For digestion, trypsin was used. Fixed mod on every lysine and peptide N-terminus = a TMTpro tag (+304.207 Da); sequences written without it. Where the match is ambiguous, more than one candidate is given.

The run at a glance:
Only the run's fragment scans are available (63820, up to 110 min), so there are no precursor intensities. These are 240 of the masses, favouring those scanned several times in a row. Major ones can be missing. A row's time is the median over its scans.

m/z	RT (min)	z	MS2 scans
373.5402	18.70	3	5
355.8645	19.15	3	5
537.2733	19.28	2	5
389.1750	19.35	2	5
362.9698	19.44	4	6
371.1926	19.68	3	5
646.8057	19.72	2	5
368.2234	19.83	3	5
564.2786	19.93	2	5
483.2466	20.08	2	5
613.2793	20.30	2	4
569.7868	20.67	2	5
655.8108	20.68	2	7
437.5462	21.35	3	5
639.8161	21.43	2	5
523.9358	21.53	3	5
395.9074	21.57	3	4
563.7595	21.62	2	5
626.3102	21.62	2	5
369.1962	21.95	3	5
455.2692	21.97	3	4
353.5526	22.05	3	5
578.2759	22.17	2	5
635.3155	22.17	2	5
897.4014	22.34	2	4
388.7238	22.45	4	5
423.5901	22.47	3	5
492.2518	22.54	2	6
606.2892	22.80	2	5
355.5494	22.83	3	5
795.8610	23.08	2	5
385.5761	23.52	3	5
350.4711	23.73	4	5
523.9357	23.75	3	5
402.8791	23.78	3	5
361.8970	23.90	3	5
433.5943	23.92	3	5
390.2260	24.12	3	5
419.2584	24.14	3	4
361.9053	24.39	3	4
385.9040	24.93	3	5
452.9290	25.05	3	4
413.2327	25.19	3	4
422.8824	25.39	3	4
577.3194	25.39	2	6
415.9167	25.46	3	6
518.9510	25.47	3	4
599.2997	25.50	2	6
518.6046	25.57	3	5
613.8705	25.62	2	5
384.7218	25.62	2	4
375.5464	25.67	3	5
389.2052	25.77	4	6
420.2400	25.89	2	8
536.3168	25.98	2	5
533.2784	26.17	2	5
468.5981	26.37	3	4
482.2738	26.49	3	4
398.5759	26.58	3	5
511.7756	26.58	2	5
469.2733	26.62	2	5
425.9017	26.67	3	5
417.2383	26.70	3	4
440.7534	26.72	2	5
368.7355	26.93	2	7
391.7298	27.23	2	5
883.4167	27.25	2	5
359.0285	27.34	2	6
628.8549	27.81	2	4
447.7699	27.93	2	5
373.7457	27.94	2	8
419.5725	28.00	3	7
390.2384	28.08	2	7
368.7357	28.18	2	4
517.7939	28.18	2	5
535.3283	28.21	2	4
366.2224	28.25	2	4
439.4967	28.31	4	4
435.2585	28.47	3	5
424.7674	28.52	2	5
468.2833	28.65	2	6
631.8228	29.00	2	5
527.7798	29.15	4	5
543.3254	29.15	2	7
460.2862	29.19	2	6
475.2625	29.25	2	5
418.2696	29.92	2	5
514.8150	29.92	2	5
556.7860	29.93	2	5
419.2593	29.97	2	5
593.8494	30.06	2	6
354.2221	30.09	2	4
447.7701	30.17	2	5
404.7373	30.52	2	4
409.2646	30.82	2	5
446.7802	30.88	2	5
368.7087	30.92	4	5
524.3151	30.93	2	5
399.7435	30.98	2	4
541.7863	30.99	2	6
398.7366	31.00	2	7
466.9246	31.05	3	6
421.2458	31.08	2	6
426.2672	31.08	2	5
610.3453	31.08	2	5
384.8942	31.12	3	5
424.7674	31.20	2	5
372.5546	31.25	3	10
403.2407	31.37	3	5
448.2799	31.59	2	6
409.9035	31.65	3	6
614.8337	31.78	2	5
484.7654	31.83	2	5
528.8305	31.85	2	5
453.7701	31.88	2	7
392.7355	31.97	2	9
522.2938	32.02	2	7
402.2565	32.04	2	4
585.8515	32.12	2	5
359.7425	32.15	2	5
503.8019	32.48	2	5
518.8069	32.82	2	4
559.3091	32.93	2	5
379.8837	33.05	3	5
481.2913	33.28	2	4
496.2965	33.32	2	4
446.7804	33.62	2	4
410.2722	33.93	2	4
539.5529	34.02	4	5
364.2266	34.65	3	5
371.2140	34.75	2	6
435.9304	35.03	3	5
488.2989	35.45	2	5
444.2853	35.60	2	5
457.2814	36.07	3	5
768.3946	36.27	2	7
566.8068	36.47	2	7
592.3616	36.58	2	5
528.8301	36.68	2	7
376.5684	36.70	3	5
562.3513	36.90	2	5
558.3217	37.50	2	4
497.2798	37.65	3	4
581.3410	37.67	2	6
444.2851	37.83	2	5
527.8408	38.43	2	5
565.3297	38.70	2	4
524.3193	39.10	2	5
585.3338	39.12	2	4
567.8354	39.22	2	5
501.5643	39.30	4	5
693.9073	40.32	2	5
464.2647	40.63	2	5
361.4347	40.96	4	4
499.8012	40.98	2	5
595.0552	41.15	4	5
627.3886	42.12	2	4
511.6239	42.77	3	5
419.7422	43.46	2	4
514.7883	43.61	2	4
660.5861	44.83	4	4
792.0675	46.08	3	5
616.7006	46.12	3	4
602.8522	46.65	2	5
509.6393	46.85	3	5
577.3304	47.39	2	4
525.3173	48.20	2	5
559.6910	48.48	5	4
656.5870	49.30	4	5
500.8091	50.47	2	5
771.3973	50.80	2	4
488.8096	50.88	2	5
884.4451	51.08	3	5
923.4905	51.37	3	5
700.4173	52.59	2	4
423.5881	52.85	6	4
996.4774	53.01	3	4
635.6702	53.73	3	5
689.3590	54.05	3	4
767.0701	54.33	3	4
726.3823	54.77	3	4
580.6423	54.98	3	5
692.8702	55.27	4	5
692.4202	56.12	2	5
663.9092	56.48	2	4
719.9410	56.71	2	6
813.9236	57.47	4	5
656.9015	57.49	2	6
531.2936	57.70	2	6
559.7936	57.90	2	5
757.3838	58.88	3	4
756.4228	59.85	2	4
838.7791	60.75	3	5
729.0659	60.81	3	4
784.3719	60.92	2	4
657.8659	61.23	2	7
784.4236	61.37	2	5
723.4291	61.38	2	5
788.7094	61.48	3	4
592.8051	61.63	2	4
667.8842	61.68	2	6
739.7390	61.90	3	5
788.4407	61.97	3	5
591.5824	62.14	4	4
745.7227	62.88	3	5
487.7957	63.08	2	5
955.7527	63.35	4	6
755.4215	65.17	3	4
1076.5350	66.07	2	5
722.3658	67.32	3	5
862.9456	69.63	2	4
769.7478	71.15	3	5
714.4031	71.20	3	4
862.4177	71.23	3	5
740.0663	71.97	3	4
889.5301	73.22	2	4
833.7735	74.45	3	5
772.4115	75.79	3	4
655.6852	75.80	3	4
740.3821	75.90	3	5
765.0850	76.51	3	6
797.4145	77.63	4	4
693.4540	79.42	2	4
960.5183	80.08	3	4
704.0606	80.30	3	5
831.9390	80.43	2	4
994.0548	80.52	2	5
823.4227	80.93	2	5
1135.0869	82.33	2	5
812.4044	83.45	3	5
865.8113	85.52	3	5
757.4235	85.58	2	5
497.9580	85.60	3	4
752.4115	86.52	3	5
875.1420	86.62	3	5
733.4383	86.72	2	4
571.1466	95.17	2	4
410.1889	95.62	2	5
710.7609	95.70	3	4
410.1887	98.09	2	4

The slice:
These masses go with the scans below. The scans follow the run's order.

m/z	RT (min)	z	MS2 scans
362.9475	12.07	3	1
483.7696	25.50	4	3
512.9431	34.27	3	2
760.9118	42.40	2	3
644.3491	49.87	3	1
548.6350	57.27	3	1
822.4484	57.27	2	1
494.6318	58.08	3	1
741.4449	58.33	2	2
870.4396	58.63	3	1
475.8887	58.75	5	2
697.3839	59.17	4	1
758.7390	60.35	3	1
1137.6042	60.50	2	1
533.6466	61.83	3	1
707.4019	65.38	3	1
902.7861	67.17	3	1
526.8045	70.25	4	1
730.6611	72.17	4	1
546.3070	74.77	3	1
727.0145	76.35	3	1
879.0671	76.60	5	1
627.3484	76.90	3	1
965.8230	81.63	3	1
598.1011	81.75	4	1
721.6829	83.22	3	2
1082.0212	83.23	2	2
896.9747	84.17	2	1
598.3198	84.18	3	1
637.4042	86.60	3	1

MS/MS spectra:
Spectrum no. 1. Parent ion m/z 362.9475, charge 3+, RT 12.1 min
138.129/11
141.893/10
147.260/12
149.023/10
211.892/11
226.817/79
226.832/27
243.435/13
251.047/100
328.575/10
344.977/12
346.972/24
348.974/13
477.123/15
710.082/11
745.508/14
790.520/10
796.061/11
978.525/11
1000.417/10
What each peak is: -
Putative peptide: unassigned

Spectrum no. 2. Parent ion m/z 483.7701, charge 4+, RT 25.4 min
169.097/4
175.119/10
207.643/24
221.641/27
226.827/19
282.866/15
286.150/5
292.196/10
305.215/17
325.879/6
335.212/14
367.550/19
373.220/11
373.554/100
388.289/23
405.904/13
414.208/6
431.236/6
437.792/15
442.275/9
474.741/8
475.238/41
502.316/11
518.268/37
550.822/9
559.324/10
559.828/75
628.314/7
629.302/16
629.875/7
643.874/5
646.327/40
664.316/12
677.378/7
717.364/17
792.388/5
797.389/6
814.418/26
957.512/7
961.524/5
What each peak is:
- y1+ +R, 175.119
- y3+ +QQ, 431.236
- y4+ +S, 518.268
- y5+ +Q, 646.327
- y6+ +A, 717.364
- y7+ +P, 814.418
- b1+ +H, 442.275
- b1++, 221.641
- b2++ +K, 437.792
- b2+++, 292.196
- b3++ +E, 502.316
- b3+++, 335.212
- b4++ +D, 559.828
- b4+++, 373.554
- b5+++ +P, 405.904
- b6++ +A, 643.874
- y2-NH3+, 286.150
- y3-NH3+, 414.208
- y5-H2O+, 628.314
- y5-NH3+, 629.302
- y7-NH3+, 797.389
- b4-H2O++, 550.822
- internal PA, 169.097
- internal KED, 677.378
- intact tag, 305.215
Putative peptide: HKEDPAQSQQR
Conf.: confident, 99%

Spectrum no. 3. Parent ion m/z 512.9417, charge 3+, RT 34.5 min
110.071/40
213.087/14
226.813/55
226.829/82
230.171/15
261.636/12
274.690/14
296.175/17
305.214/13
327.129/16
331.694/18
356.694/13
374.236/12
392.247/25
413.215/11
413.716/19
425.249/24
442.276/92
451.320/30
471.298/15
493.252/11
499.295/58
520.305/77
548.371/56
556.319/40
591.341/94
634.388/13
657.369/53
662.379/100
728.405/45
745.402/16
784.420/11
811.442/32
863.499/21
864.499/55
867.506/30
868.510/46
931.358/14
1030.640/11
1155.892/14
What each peak is:
- y4+, 442.276
- y5+ +N, 556.319
- y6+ +T, 657.369
- y7+ +A, 728.405
- b1+ +S, 392.247
- b2+ +Q, 520.305
- b3+ +A, 591.341
- b4+ +A, 662.379
- y4-NH3+, 425.249
- y8-CH4SO+, 811.442
- a4+, 634.388
- intact tag, 305.214
Putative peptide: SQAAM(+15.99)ATNPVAR
Conf.: confident, 99%

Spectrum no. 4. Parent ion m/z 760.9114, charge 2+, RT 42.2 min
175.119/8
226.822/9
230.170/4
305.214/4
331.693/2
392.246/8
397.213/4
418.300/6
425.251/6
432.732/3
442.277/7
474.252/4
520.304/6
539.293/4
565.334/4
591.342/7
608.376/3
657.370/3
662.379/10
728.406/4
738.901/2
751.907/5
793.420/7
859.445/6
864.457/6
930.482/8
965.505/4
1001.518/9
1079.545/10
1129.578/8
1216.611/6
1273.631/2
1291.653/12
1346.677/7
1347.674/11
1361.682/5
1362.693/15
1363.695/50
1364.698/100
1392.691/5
Relative to scan 3, the neutral mass is about 16.00 Da lighter. Recurring here: scan 3's b1+, b2+, b3+, b4+, y4+, y6+ and y7+.
What each peak is:
- y1+ +R, 175.119
- y4+ +PVA, 442.277
- y6+ +TN, 657.370
- y7+ +A, 728.406
- y8+ +M, 859.445
- y9+ +A, 930.482
- y10+ +A, 1001.518
- y11+ +Q, 1129.578
- b1+ +S, 392.246
- b2+ +Q, 520.304
- b3+ +A, 591.342
- b4+ +A, 662.379
- b5+ +M, 793.420
- b6+ +A, 864.457
- b7+ +T, 965.505
- b8+ +N, 1079.545
- y4-NH3+, 425.251
- y5-NH3+, 539.293
- precursor-H2O++, 751.907
- intact tag, 305.214
Putative peptide: SQAAMATNPVAR
Conf.: confident, 99%

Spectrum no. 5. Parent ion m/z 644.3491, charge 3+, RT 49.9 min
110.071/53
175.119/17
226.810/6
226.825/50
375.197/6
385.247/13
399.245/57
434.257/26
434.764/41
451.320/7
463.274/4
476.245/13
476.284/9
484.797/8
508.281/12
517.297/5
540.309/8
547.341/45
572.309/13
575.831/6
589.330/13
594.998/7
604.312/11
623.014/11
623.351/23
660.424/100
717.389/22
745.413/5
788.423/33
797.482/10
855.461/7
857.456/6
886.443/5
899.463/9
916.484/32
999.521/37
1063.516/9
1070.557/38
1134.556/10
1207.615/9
What each peak is:
- y1+ +R, 175.119
- y3+ +AE, 375.197
- y4+ +T, 476.245
- y5+ +I, 589.330
- y6+ +Q, 717.389
- y7+ +A, 788.423
- y8+ +Q, 916.484
- y9+ +M(+15.99), 1063.516
- y10+ +A, 1134.556
- b1+ +E, 434.257
- b2+ +I, 547.341
- b3+ +L, 660.424
- b4+ +H, 797.482
- b4++, 399.245
- b5++ +A, 434.764
- b6++ +M(+15.99), 508.281
- b7++ +Q, 572.309
- y8-NH3+, 899.463
- y9-CH4SO+, 999.521
- y10-CH4SO+, 1070.557
- y11-CH4SO+, 1207.615
- precursor-CH4SO+++, 623.014
- imm(H), 110.071
- precursor-CH4SO+++ isotope, 623.351
Putative peptide: EILHAM(+15.99)QAQITAER
Conf.: confident, 99%

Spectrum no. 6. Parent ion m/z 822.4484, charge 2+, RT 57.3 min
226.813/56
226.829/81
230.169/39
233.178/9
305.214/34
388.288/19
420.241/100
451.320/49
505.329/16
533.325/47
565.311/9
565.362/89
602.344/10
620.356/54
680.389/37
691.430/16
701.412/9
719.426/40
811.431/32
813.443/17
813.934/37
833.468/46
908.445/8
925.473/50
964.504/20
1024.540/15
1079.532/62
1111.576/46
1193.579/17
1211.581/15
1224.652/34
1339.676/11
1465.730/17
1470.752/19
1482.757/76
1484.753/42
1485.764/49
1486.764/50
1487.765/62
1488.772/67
What each peak is:
- y1+ +K, 451.320
- y2+ +N, 565.362
- y3+ +D, 680.389
- y4+ +M, 811.431
- y5+ +N, 925.473
- y6+ +V, 1024.540
- y7+ +S, 1111.576
- y8+ +I, 1224.652
- b1+ +D, 420.241
- b2+ +I, 533.325
- b3+ +S, 620.356
- b4+ +V, 719.426
- b5+ +N, 833.468
- b6+ +M, 964.504
- b7+ +D, 1079.532
- b8+ +N, 1193.579
- y5-NH3+, 908.445
- b3-H2O+, 602.344
- b4-H2O+, 701.412
- a2+, 505.329
- a4+, 691.430
- precursor-H2O++, 813.443
- precursor-NH3++, 813.934
- intact tag, 305.214
Putative peptide: DISVNMDNK
Conf.: confident, 99%

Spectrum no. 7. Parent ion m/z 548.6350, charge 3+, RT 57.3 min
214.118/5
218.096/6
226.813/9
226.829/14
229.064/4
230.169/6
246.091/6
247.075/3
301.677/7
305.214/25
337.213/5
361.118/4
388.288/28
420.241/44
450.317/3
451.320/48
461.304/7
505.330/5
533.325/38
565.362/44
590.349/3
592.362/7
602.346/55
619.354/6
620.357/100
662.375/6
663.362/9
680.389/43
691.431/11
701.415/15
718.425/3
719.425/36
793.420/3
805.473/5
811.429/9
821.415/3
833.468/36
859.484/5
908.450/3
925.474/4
Same neutral mass as scan 6, in a different charge state and at about the same time. Recurring here: that scan's b3+, b4+, b5+, y1+, y2+, y3+, y4+ and y5+.
What each peak is:
- y1+ +K, 451.320
- y2+ +N, 565.362
- y3+ +D, 680.389
- y4+ +M, 811.429
- y5+ +N, 925.474
- b1+ +D, 420.241
- b2+ +I, 533.325
- b3+ +S, 620.357
- b4+ +V, 719.425
- b5+ +N, 833.468
- y3-H2O+, 662.375
- y3-NH3+, 663.362
- y4-H2O+, 793.420
- y5-NH3+, 908.450
- b3-H2O+, 602.346
- b4-H2O+, 701.415
- a2+, 505.330
- a3+, 592.362
- a4+, 691.431
- a5+, 805.473
- internal VN, 214.118
- internal NM-CO, 218.096
- internal NM, 246.091
- internal MD, 247.075
- internal NMD, 361.118
- intact tag, 305.214
Putative peptide: DISVNMDNK
Conf.: confident, 99%

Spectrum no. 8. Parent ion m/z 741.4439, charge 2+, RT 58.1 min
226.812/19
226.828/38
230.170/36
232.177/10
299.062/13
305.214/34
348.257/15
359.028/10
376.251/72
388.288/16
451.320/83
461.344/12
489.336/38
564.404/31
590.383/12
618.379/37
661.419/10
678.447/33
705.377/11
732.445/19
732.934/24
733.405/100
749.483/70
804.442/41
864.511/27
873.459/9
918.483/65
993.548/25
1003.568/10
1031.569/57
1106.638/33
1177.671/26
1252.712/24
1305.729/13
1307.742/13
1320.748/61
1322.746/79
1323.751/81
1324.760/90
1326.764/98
What each peak is:
- y1+ +K, 451.320
- y2+ +L, 564.404
- y3+ +N, 678.447
- y4+ +A, 749.483
- y5+ +D, 864.511
- y6+ +E, 993.548
- y7+ +L, 1106.638
- b1+ +A, 376.251
- b2+ +L, 489.336
- b3+ +E, 618.379
- b4+ +D, 733.405
- b5+ +A, 804.442
- b6+ +N, 918.483
- b7+ +L, 1031.569
- y3-NH3+, 661.419
- a1+, 348.257
- a2+, 461.344
- a3+, 590.383
- a7+, 1003.568
- precursor-H2O++, 732.445
- precursor-NH3++, 732.934
- intact tag, 305.214
Putative peptide: ALEDANLK
Conf.: confident, 99%

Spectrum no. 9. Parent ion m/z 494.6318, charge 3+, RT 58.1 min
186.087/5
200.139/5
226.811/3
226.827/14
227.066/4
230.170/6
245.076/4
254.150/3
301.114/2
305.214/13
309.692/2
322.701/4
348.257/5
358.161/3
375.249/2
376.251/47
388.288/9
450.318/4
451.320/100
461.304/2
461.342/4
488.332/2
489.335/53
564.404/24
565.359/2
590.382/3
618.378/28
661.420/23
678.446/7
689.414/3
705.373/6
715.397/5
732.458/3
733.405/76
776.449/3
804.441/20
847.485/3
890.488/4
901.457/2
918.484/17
The same neutral mass as scan 8, at another charge and at about the same time. Shared peaks include that scan's b2+, b3+, b4+, b5+, b6+, y1+, y2+ and y3+.
What each peak is:
- y1+ +K, 451.320
- y2+ +L, 564.404
- y3+ +N, 678.446
- y4++ +A, 375.249
- b1+ +A, 376.251
- b2+ +L, 489.335
- b3+ +E, 618.378
- b4+ +D, 733.405
- b5+ +A, 804.441
- b6+ +N, 918.484
- y3-NH3+, 661.420
- y4-NH3+, 732.458
- y5-NH3+, 847.485
- b4-H2O+, 715.397
- b6-NH3+, 901.457
- a1+, 348.257
- a2+, 461.342
- a3+, 590.382
- a5+, 776.449
- a6+, 890.488
- internal AN, 186.087
- internal ED-H2O, 227.066
- internal ED, 245.076
- internal DAN, 301.114
- internal LED, 358.161
- intact tag, 305.214
Putative peptide: ALEDANLK
Conf.: confident, 99%

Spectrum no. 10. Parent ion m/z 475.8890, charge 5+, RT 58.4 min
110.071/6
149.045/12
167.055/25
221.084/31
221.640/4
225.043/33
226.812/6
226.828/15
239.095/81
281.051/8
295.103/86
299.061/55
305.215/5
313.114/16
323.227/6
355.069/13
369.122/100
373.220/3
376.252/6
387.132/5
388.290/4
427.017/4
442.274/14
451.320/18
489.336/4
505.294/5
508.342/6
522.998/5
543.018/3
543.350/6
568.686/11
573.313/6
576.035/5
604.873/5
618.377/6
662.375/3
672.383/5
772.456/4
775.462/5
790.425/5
What each peak is: -
Putative peptide: none found

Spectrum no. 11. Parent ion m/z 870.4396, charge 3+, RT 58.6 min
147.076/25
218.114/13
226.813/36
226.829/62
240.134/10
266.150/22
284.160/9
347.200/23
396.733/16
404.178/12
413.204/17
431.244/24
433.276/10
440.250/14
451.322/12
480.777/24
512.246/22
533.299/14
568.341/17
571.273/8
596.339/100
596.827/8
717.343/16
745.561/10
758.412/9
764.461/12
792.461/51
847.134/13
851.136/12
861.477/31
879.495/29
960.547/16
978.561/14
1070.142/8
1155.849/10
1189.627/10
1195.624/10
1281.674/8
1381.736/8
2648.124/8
What each peak is:
- y1+ +Q, 147.076
- y2+ +A, 218.114
- y7+, 717.343
- b2+ +AG, 433.276
- b3+ +Y, 596.339
- b5+ +PV, 792.461
- b6+ +S, 879.495
- b7+ +V, 978.561
- b12+, 1381.736
- b6-H2O+, 861.477
- b7-H2O+, 960.547
- a3+, 568.341
- a5+, 764.461
- internal PAA, 240.134
- internal PVS-H2O, 266.150
- internal PVS, 284.160
- internal PSVE, 413.204
- internal PAASNA, 512.246
- internal PSVESA, 571.273
Putative peptide: AGYPVSVSSGATPAASNAPSVESAQ
Conf.: probable, 90%

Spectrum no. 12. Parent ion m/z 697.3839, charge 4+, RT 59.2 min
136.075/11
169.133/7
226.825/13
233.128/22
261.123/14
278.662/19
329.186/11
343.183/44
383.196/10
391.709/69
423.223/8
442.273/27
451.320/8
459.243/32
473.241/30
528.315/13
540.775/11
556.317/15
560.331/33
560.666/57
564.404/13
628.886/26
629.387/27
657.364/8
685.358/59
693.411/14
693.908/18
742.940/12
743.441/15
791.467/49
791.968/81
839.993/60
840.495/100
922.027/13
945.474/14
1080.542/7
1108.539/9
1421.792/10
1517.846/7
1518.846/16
What each peak is:
- y1+ +K, 451.320
- y2+ +L, 564.404
- y9++, 628.886
- y10++ +E, 693.411
- y11++ +V, 742.940
- y12++ +P, 791.467
- y13++ +P, 839.993
- y13+++, 560.331
- b1+ +H, 442.273
- b2+ +N, 556.317
- b2++, 278.662
- b3+ +E, 685.358
- b3++, 343.183
- b4++ +P, 391.709
- b5+ +Y, 945.474
- b5++, 473.241
- b6+ +Y, 1108.539
- b4-NH3++, 383.196
- a3+, 657.364
- a6+, 1080.542
- internal PY-CO, 233.128
- internal PY, 261.123
- internal PPVE, 423.223
- imm(Y), 136.075
- y13+++ isotope, 560.666
- y9++ isotope, 629.387
- y10++ isotope, 693.908
- y11++ isotope, 743.441
- y12++ isotope, 791.968
- y13++ isotope, 840.495
Putative peptide: HNEPYYPPVEPARPVGDLK
Conf.: confident, 99%

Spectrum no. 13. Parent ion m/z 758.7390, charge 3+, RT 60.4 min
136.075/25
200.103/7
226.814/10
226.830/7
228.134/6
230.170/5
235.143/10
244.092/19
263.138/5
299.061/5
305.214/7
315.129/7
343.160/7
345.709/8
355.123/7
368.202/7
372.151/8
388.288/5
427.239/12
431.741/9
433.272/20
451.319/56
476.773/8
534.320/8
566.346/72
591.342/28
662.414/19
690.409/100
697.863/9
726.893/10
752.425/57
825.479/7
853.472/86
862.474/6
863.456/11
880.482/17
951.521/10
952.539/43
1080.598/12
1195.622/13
What each peak is:
- y1+ +K, 451.319
- y2+ +D, 566.346
- y3+ +W, 752.425
- y4+ +Q, 880.482
- y5+ +A, 951.521
- b1+ +Q, 433.272
- b2+ +T, 534.320
- b3+ +G, 591.342
- b4+ +V, 690.409
- b5+ +Y, 853.472
- b6+ +V, 952.539
- b7+ +Q, 1080.598
- b8+ +D, 1195.622
- y3-NH3++, 368.202
- y4-H2O+, 862.474
- y4-NH3+, 863.456
- y4-H2O++, 431.741
- a4+, 662.414
- a5+, 825.479
- internal QA, 200.103
- internal VQ, 228.134
- internal VY-CO, 235.143
- internal QD, 244.092
- internal VY, 263.138
- internal DQA, 315.129
- internal VQD, 343.160
- internal QDQ, 372.151
- imm(Y), 136.075
- intact tag, 305.214
Putative peptide: QTGVYVQDQAQWDK
Conf.: confident, 99%

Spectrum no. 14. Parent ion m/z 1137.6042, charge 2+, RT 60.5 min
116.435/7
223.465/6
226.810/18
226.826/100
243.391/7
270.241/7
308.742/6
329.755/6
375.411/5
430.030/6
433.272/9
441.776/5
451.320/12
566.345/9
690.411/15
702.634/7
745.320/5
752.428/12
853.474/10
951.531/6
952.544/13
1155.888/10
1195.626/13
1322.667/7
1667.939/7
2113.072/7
The same neutral mass as scan 13, in a different charge state and at about the same time. Recurring here: scan 13's b4+, b5+, b6+, b8+, y1+, y2+, y3+ and y5+.
What each peak is:
- y1+ +K, 451.320
- y2+ +D, 566.345
- y3+ +W, 752.428
- y5+ +AQ, 951.531
- y8+ +QDQ, 1322.667
- b1+ +Q, 433.272
- b4+ +TGV, 690.411
- b5+ +Y, 853.474
- b6+ +V, 952.544
- b8+ +QD, 1195.626
Putative peptide: QTGVYVQDQAQWDK
Conf.: confident, 99%

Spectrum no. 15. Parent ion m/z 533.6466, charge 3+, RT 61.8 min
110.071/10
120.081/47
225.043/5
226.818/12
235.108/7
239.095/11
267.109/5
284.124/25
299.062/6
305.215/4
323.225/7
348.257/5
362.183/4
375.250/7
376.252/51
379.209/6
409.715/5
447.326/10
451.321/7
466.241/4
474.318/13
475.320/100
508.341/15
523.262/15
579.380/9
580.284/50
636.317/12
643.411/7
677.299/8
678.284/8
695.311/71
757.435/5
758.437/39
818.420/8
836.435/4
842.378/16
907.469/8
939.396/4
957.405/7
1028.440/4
What each peak is:
- y1+ +K, 451.321
- y2+ +G, 508.341
- y3+ +A, 579.380
- b3+ +SED, 636.317
- b5+ +IS, 836.435
- b6+ +A, 907.469
- b5-H2O+, 818.420
- intact tag, 305.215
Putative peptide: SEDISALAGK
Conf.: probable, 90%

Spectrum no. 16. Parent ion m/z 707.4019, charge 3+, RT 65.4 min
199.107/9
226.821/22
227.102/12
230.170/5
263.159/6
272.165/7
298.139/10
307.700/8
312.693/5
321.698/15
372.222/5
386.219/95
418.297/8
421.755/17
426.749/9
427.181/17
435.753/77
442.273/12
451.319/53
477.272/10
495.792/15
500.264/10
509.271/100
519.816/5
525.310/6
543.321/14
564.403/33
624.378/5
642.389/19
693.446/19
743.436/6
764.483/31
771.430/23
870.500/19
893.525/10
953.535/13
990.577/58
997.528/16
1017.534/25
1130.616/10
What each peak is:
- y1+ +K, 451.319
- y2+ +I, 564.403
- y3+ +E, 693.446
- y4+ +A, 764.483
- y5+ +E, 893.525
- y6+ +P, 990.577
- y6++, 495.792
- b1+ +H, 442.273
- b2+ +T, 543.321
- b2++, 272.165
- b3+ +V, 642.389
- b3++, 321.698
- b4+ +E, 771.430
- b4++, 386.219
- b5+ +V, 870.500
- b5++, 435.753
- b6+ +M(+15.99), 1017.534
- b6++, 509.271
- b7+ +I, 1130.616
- b2-H2O+, 525.310
- b2-H2O++, 263.159
- b3-H2O+, 624.378
- b3-H2O++, 312.693
- b5-H2O++, 426.749
- b6-CH4SO+, 953.535
- b6-H2O++, 500.264
- a4+, 743.436
- internal PE-CO, 199.107
- internal PE, 227.102
- internal PEA, 298.139
- internal PEAE, 427.181
Putative peptide: HTVEVM(+15.99)IPEAEIK
Conf.: confident, 99%

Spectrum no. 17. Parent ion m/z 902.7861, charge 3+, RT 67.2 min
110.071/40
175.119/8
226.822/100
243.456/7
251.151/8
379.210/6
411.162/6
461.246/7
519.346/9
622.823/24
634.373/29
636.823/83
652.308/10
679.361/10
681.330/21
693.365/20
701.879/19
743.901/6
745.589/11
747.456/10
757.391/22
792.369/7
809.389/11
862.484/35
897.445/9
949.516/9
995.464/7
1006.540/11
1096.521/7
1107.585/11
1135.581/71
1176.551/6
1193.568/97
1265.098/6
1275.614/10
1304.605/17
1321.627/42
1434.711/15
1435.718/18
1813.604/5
What each peak is:
- y1+ +R, 175.119
- y4+ +GQT, 461.246
- y6+ +GY, 681.330
- y7+ +Q, 809.389
- y8+ +W, 995.464
- y9+ +T, 1096.521
- y10+ +P, 1193.568
- y11+ +Q, 1321.627
- y12+ +L, 1434.711
- b2+ +TI, 519.346
- b3+ +D, 634.373
- b4+ +L, 747.456
- b5+ +D, 862.484
- b6+ +S, 949.516
- b7+ +G, 1006.540
- b8+ +E, 1135.581
- b9++ +H, 636.823
- b10++ +L, 693.365
- b11++ +Q, 757.391
- y7-NH3+, 792.369
- y10-NH3+, 1176.551
- y11-NH3+, 1304.605
- y11-H2O++, 652.308
- a8+, 1107.585
- internal HL, 251.151
- internal HLQ, 379.210
- internal SGEH, 411.162
- imm(H), 110.071
- y12+ isotope, 1435.718
Putative peptide: TIDLDSGEHLQPTWQGYGQTR
Conf.: confident, 99%

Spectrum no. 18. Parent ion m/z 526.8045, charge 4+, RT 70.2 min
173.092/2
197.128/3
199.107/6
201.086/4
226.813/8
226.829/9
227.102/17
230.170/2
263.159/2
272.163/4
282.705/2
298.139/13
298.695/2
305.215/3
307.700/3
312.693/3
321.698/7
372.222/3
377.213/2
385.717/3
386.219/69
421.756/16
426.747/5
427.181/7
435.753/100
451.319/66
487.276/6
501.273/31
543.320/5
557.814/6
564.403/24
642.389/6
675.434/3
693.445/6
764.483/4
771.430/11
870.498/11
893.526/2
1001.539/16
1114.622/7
Compared with scan 16, the neutral mass is about 15.99 Da lighter. Recurring here: that scan's b4++, b5+, b5++, y1+, y2+, y3+, y4+ and y5+. Moved by the same mass, divided by the ion's charge: that scan's b6+ to 1001.539, b6++ to 501.273, b7+ to 1114.622.
What each peak is:
- y1+ +K, 451.319
- y2+ +I, 564.403
- y2++, 282.705
- y3+ +E, 693.445
- y4+ +A, 764.483
- y5+ +E, 893.526
- b2+ +HT, 543.320
- b2++, 272.163
- b3+ +V, 642.389
- b3++, 321.698
- b4+ +E, 771.430
- b4++, 386.219
- b5+ +V, 870.498
- b5++, 435.753
- b6+ +M, 1001.539
- b6++, 501.273
- b7+ +I, 1114.622
- b7++, 557.814
- y3-H2O+, 675.434
- y6-NH3++, 487.276
- b2-H2O++, 263.159
- b3-H2O++, 312.693
- b4-H2O++, 377.213
- b5-H2O++, 426.747
- internal EA-CO, 173.092
- internal PE-CO, 199.107
- internal EA, 201.086
- internal PE, 227.102
- internal PEA, 298.139
- internal PEAE, 427.181
- intact tag, 305.215
Putative peptide: HTVEVMIPEAEIK
Conf.: confident, 99%

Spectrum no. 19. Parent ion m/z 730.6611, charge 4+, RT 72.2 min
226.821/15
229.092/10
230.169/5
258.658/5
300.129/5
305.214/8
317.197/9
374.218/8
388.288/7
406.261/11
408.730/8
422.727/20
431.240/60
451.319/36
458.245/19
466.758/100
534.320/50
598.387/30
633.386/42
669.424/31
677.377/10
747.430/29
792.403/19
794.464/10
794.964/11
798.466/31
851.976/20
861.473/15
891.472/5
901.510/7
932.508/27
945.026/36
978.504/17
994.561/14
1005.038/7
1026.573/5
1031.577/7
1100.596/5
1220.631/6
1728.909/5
What each peak is:
- y1+ +K, 451.319
- y2+ +F, 598.387
- y3+ +A, 669.424
- y4+ +E, 798.466
- y6+ +DI, 1026.573
- y8++ +EK, 794.464
- y9++ +D, 851.976
- y10++ +V, 901.510
- y11++ +S, 945.026
- y12++ +V, 994.561
- b1+ +T, 406.261
- b2+ +Q, 534.320
- b3+ +V, 633.386
- b4+ +N, 747.430
- b5+ +N, 861.473
- b6+ +A, 932.508
- b7+ +V, 1031.577
- b13++, 1005.038
- b8-H2O+, 1100.596
- internal NN, 229.092
- internal NNA, 300.129
- internal DEK, 677.377
- internal DEKD, 792.403
- intact tag, 305.214
- y8++ isotope, 794.964
Putative peptide: TQVNNAVSVDEKDIEAFK
Conf.: confident, 99%

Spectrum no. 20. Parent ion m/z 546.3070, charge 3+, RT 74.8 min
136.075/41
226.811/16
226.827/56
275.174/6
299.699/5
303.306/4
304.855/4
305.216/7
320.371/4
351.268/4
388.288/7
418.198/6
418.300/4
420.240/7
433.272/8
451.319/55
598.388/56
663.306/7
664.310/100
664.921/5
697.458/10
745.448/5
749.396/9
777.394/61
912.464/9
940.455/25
What each peak is:
- y1+ +K, 451.319
- y2+ +F, 598.388
- y2++, 299.699
- y3+ +V, 697.458
- b1+ +D, 420.240
- b3+ +ED, 664.310
- b4+ +L, 777.394
- b5+ +Y, 940.455
- a4+, 749.396
- a5+, 912.464
- imm(Y), 136.075
- intact tag, 305.216
Putative peptide: DEDLYVFK
Conf.: confident, 99%

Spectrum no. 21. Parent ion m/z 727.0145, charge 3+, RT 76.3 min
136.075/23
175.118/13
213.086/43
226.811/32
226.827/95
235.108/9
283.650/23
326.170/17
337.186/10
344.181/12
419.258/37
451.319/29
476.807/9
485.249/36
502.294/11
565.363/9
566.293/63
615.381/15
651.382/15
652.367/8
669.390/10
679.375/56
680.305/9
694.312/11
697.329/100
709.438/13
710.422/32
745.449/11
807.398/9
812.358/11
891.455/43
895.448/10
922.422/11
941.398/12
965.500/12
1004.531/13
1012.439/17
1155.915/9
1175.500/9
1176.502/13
What each peak is:
- y1+ +R, 175.118
- y3+ +FY, 485.249
- y5+ +PD, 697.329
- y6+ +D, 812.358
- y7+ +E, 941.398
- y8+ +A, 1012.439
- y9+ +Y, 1175.500
- b1+ +N, 419.258
- b2+ +M(+15.99), 566.293
- b3+ +L, 679.375
- b5+ +PD, 891.455
- b6+ +L, 1004.531
- y5-NH3+, 680.305
- b2-CH4SO+, 502.294
- b3-CH4SO+, 615.381
- a3+, 651.382
- internal PD, 213.086
- internal YA, 235.108
- internal LPD, 326.170
- imm(Y), 136.075
- y9+ isotope, 1176.502
Putative peptide: NM(+15.99)LPDLYAEDPDFYR
Conf.: confident, 99%

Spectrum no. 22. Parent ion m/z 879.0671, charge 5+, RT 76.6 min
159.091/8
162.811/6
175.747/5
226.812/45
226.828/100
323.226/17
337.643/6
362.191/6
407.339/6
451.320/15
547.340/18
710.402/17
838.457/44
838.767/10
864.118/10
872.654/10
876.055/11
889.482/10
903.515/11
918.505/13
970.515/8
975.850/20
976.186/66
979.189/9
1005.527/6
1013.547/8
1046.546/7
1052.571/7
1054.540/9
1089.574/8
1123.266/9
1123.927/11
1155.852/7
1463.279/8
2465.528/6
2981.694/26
What each peak is: -
Putative peptide: no reliable match

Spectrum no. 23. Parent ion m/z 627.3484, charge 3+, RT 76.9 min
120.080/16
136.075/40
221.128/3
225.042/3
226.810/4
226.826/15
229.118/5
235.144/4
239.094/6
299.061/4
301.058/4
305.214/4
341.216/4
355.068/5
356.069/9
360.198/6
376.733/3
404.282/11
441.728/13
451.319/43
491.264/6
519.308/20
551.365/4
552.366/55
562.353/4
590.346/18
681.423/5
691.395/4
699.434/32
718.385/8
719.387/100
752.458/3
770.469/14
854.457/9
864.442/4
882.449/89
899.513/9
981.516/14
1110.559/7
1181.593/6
What each peak is:
- y1+ +K, 451.319
- y2+ +T, 552.366
- y3+ +F, 699.434
- y4+ +A, 770.469
- y5+ +E, 899.513
- b1+ +V, 404.282
- b2+ +N(+0.98), 519.308
- b3+ +A, 590.346
- b4+ +E, 719.387
- b5+ +Y, 882.449
- b6+ +V, 981.516
- b7+ +E, 1110.559
- b8+ +A, 1181.593
- y3-H2O+, 681.423
- y3-H2O++, 341.216
- y4-H2O+, 752.458
- y4-H2O++, 376.733
- b5-H2O+, 864.442
- a3+, 562.353
- a4+, 691.395
- a5+, 854.457
- internal VE, 229.118
- imm(F), 120.080
- imm(Y), 136.075
- intact tag, 305.214
Putative peptide: VN(+0.98)AEYVEAFTK
Conf.: confident, 99%

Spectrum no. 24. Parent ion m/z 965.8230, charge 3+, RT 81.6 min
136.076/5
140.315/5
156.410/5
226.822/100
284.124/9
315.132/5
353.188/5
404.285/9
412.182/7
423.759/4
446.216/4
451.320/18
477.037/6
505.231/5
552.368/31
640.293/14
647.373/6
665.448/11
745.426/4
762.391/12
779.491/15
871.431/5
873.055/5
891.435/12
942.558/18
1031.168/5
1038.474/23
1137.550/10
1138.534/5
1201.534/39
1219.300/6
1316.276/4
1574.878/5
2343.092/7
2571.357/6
What each peak is:
- y1+ +K, 451.320
- y2+ +T, 552.368
- y3+ +L, 665.448
- y4+ +N, 779.491
- y5+ +Y, 942.558
- b1+ +V, 404.285
- b3+ +NE, 647.373
- b4+ +D, 762.391
- b5+ +E, 891.435
- b6+ +M(+15.99), 1038.474
- b7+ +Y, 1201.534
- internal PGE, 284.124
- internal GEAG, 315.132
- internal PGEAG, 412.182
- imm(Y), 136.076
Putative peptide: VNEDEM(+15.99)YPGEAGIDIYNLTK
Conf.: confident, 99%

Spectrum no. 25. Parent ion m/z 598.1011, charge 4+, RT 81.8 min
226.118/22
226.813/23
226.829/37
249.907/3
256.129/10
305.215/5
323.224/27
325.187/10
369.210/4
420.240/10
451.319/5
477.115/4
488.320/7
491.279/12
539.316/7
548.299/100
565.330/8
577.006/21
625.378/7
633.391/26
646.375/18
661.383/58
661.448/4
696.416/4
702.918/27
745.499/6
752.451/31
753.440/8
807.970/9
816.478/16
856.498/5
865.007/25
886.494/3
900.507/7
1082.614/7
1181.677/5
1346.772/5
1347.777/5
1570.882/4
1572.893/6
What each peak is:
- y1+ +K, 451.319
- y11++, 752.451
- y12++ +Q, 816.478
- y13++ +P, 865.007
- y13+++, 577.006
- b1+ +D, 420.240
- b2+ +A, 491.279
- b3+ +G, 548.299
- b4+ +I, 661.383
- b6+ +PQ, 886.494
- b10+, 1346.772
- y12-NH3++, 807.970
- y13-NH3++, 856.498
- b9-H2O+, 1181.677
- a4+, 633.391
- internal PQ, 226.118
- internal PQILS, 539.316
- intact tag, 305.215
- b10+ isotope, 1347.777
Putative peptide: DAGIPQILSFGGHS(+27.99)LIK
Conf.: likely, 65%
Runners-up: DAGIPQILS(+27.99)FGGHSLIK (unlikely, 15%); other (unlikely, 20%)
Same sequence; the site is what is uncertain.

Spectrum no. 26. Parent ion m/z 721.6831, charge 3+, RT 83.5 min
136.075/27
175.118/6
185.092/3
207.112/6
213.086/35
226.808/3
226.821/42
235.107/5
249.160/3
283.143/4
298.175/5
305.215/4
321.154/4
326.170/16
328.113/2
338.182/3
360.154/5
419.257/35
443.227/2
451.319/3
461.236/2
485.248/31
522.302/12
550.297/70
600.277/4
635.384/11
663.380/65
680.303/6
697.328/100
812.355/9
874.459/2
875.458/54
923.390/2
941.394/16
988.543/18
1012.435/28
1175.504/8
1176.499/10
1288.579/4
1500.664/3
Compared with scan 21, this peptide measures about 15.99 Da lighter. Recurring here: scan 21's b1+, y1+, y3+, y5+, y6+, y7+, y8+ and y9+. Moved by the same mass: that scan's b2+ to 550.297, b3+ to 663.380, b5+ to 875.458, b6+ to 988.543.
What each peak is:
- y1+ +R, 175.118
- y2+ +Y, 338.182
- y3+ +F, 485.248
- y4+ +D, 600.277
- y5+ +P, 697.328
- y6+ +D, 812.355
- y7+ +E, 941.394
- y8+ +A, 1012.435
- y9+ +Y, 1175.504
- y10+ +L, 1288.579
- y12+ +PD, 1500.664
- b1+ +N, 419.257
- b2+ +M, 550.297
- b3+ +L, 663.380
- b5+ +PD, 875.458
- b6+ +L, 988.543
- y2-NH3+, 321.154
- y5-NH3+, 680.303
- y7-H2O+, 923.390
- a2+, 522.302
- a3+, 635.384
- internal PD-CO, 185.092
- internal YA-CO, 207.112
- internal PD, 213.086
- internal YA, 235.107
- internal LPD, 326.170
- internal DPD, 328.113
- internal PDF, 360.154
- imm(Y), 136.075
- intact tag, 305.215
- y9+ isotope, 1176.499
Putative peptide: NMLPDLYAEDPDFYR
Conf.: confident, 99%

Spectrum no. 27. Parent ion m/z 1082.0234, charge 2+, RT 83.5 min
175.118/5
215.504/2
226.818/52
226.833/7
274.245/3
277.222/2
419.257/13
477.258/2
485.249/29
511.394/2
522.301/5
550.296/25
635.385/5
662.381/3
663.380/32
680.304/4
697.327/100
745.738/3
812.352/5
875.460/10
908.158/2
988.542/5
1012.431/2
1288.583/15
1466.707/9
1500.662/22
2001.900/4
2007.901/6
Same neutral mass as scan 26, in a different charge state and at about the same time. The peaks in common include that scan's b6+, y1+, y3+, y5+, y6+, y8+, y10+ and y12+.
What each peak is:
- y1+ +R, 175.118
- y3+ +FY, 485.249
- y5+ +PD, 697.327
- y6+ +D, 812.352
- y8+ +AE, 1012.431
- y10+ +LY, 1288.583
- y12+ +PD, 1500.662
- b1+ +N, 419.257
- b2+ +M, 550.296
- b3+ +L, 663.380
- b5+ +PD, 875.460
- b6+ +L, 988.542
- b10+, 1466.707
- y5-NH3+, 680.304
- a2+, 522.301
- a3+, 635.385
Putative peptide: NMLPDLYAEDPDFYR
Conf.: confident, 99%

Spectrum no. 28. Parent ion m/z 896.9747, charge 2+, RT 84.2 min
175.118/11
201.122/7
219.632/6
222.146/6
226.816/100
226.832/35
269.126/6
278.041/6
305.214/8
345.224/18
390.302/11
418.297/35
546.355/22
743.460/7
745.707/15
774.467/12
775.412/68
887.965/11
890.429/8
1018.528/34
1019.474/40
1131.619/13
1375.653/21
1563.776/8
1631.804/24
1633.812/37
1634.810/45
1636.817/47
What each peak is:
- y1+ +R, 175.118
- y3+ +LG, 345.224
- y7+, 775.412
- y8+ +D, 890.429
- y9+ +E, 1019.474
- y12+ +QID, 1375.653
- b1+ +L, 418.297
- b2+ +Q, 546.355
- b4+ +ID, 774.467
- b6+ +ED, 1018.528
- b7+ +L, 1131.619
- a1+, 390.302
- precursor-H2O++, 887.965
- intact tag, 305.214
Putative peptide: LQIDEDLMGELGR
Conf.: confident, 99%

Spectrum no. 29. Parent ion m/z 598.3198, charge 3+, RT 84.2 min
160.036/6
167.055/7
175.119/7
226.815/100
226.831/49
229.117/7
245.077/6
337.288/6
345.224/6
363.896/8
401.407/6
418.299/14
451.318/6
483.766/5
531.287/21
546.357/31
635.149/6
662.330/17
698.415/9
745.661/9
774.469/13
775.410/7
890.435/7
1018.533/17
Same neutral mass as scan 28, at another charge and at about the same time. Shared peaks include scan 28's b1+, b2+, b4+, b6+, y1+, y3+, y7+ and y8+.
What each peak is:
- y1+ +R, 175.119
- y3+ +LG, 345.224
- y5+ +GE, 531.287
- y6+ +M, 662.330
- y7+ +L, 775.410
- y8+ +D, 890.435
- b1+ +L, 418.299
- b2+ +Q, 546.357
- b4+ +ID, 774.469
- b6+ +ED, 1018.533
Putative peptide: LQIDEDLMGELGR
Conf.: confident, 99%

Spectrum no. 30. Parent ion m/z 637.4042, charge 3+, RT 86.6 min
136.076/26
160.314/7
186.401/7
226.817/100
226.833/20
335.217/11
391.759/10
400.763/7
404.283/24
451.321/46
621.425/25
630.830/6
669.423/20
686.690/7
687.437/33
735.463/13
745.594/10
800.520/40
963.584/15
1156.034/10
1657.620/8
What each peak is:
- y1+ +K, 451.321
- y3+ +GI, 621.425
- y4+ +N, 735.463
- b1+ +V, 404.283
- b4+ +PVS, 687.437
- b5+ +I, 800.520
- b6+ +Y, 963.584
- b4-H2O+, 669.423
- imm(Y), 136.076
Putative peptide: VPVSIYLVNGIK
Conf.: confident, 99%

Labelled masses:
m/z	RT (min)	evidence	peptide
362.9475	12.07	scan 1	unassigned
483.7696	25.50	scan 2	HKEDPAQSQQR
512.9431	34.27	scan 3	SQAAM(+15.99)ATNPVAR
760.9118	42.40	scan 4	SQAAMATNPVAR
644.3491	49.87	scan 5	EILHAM(+15.99)QAQITAER
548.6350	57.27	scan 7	DISVNMDNK
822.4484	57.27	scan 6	DISVNMDNK
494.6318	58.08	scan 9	ALEDANLK
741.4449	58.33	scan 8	ALEDANLK
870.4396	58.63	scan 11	AGYPVSVSSGATPAASNAPSVESAQ
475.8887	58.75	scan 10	unassigned
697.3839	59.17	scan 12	HNEPYYPPVEPARPVGDLK
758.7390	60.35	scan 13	QTGVYVQDQAQWDK
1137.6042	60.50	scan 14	QTGVYVQDQAQWDK
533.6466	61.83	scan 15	SEDISALAGK
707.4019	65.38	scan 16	HTVEVM(+15.99)IPEAEIK
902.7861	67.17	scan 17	TIDLDSGEHLQPTWQGYGQTR
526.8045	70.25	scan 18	HTVEVMIPEAEIK
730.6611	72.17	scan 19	TQVNNAVSVDEKDIEAFK
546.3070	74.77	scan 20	DEDLYVFK
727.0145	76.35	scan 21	NM(+15.99)LPDLYAEDPDFYR
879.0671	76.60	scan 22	unassigned
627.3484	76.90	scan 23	VN(+0.98)AEYVEAFTK
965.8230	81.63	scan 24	VNEDEM(+15.99)YPGEAGIDIYNLTK
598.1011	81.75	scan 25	DAGIPQILSFGGHS(+27.99)LIK (uncertain)
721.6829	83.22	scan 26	NMLPDLYAEDPDFYR
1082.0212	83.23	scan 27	NMLPDLYAEDPDFYR
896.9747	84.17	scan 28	LQIDEDLMGELGR
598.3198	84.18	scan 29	LQIDEDLMGELGR
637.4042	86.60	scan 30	VPVSIYLVNGIK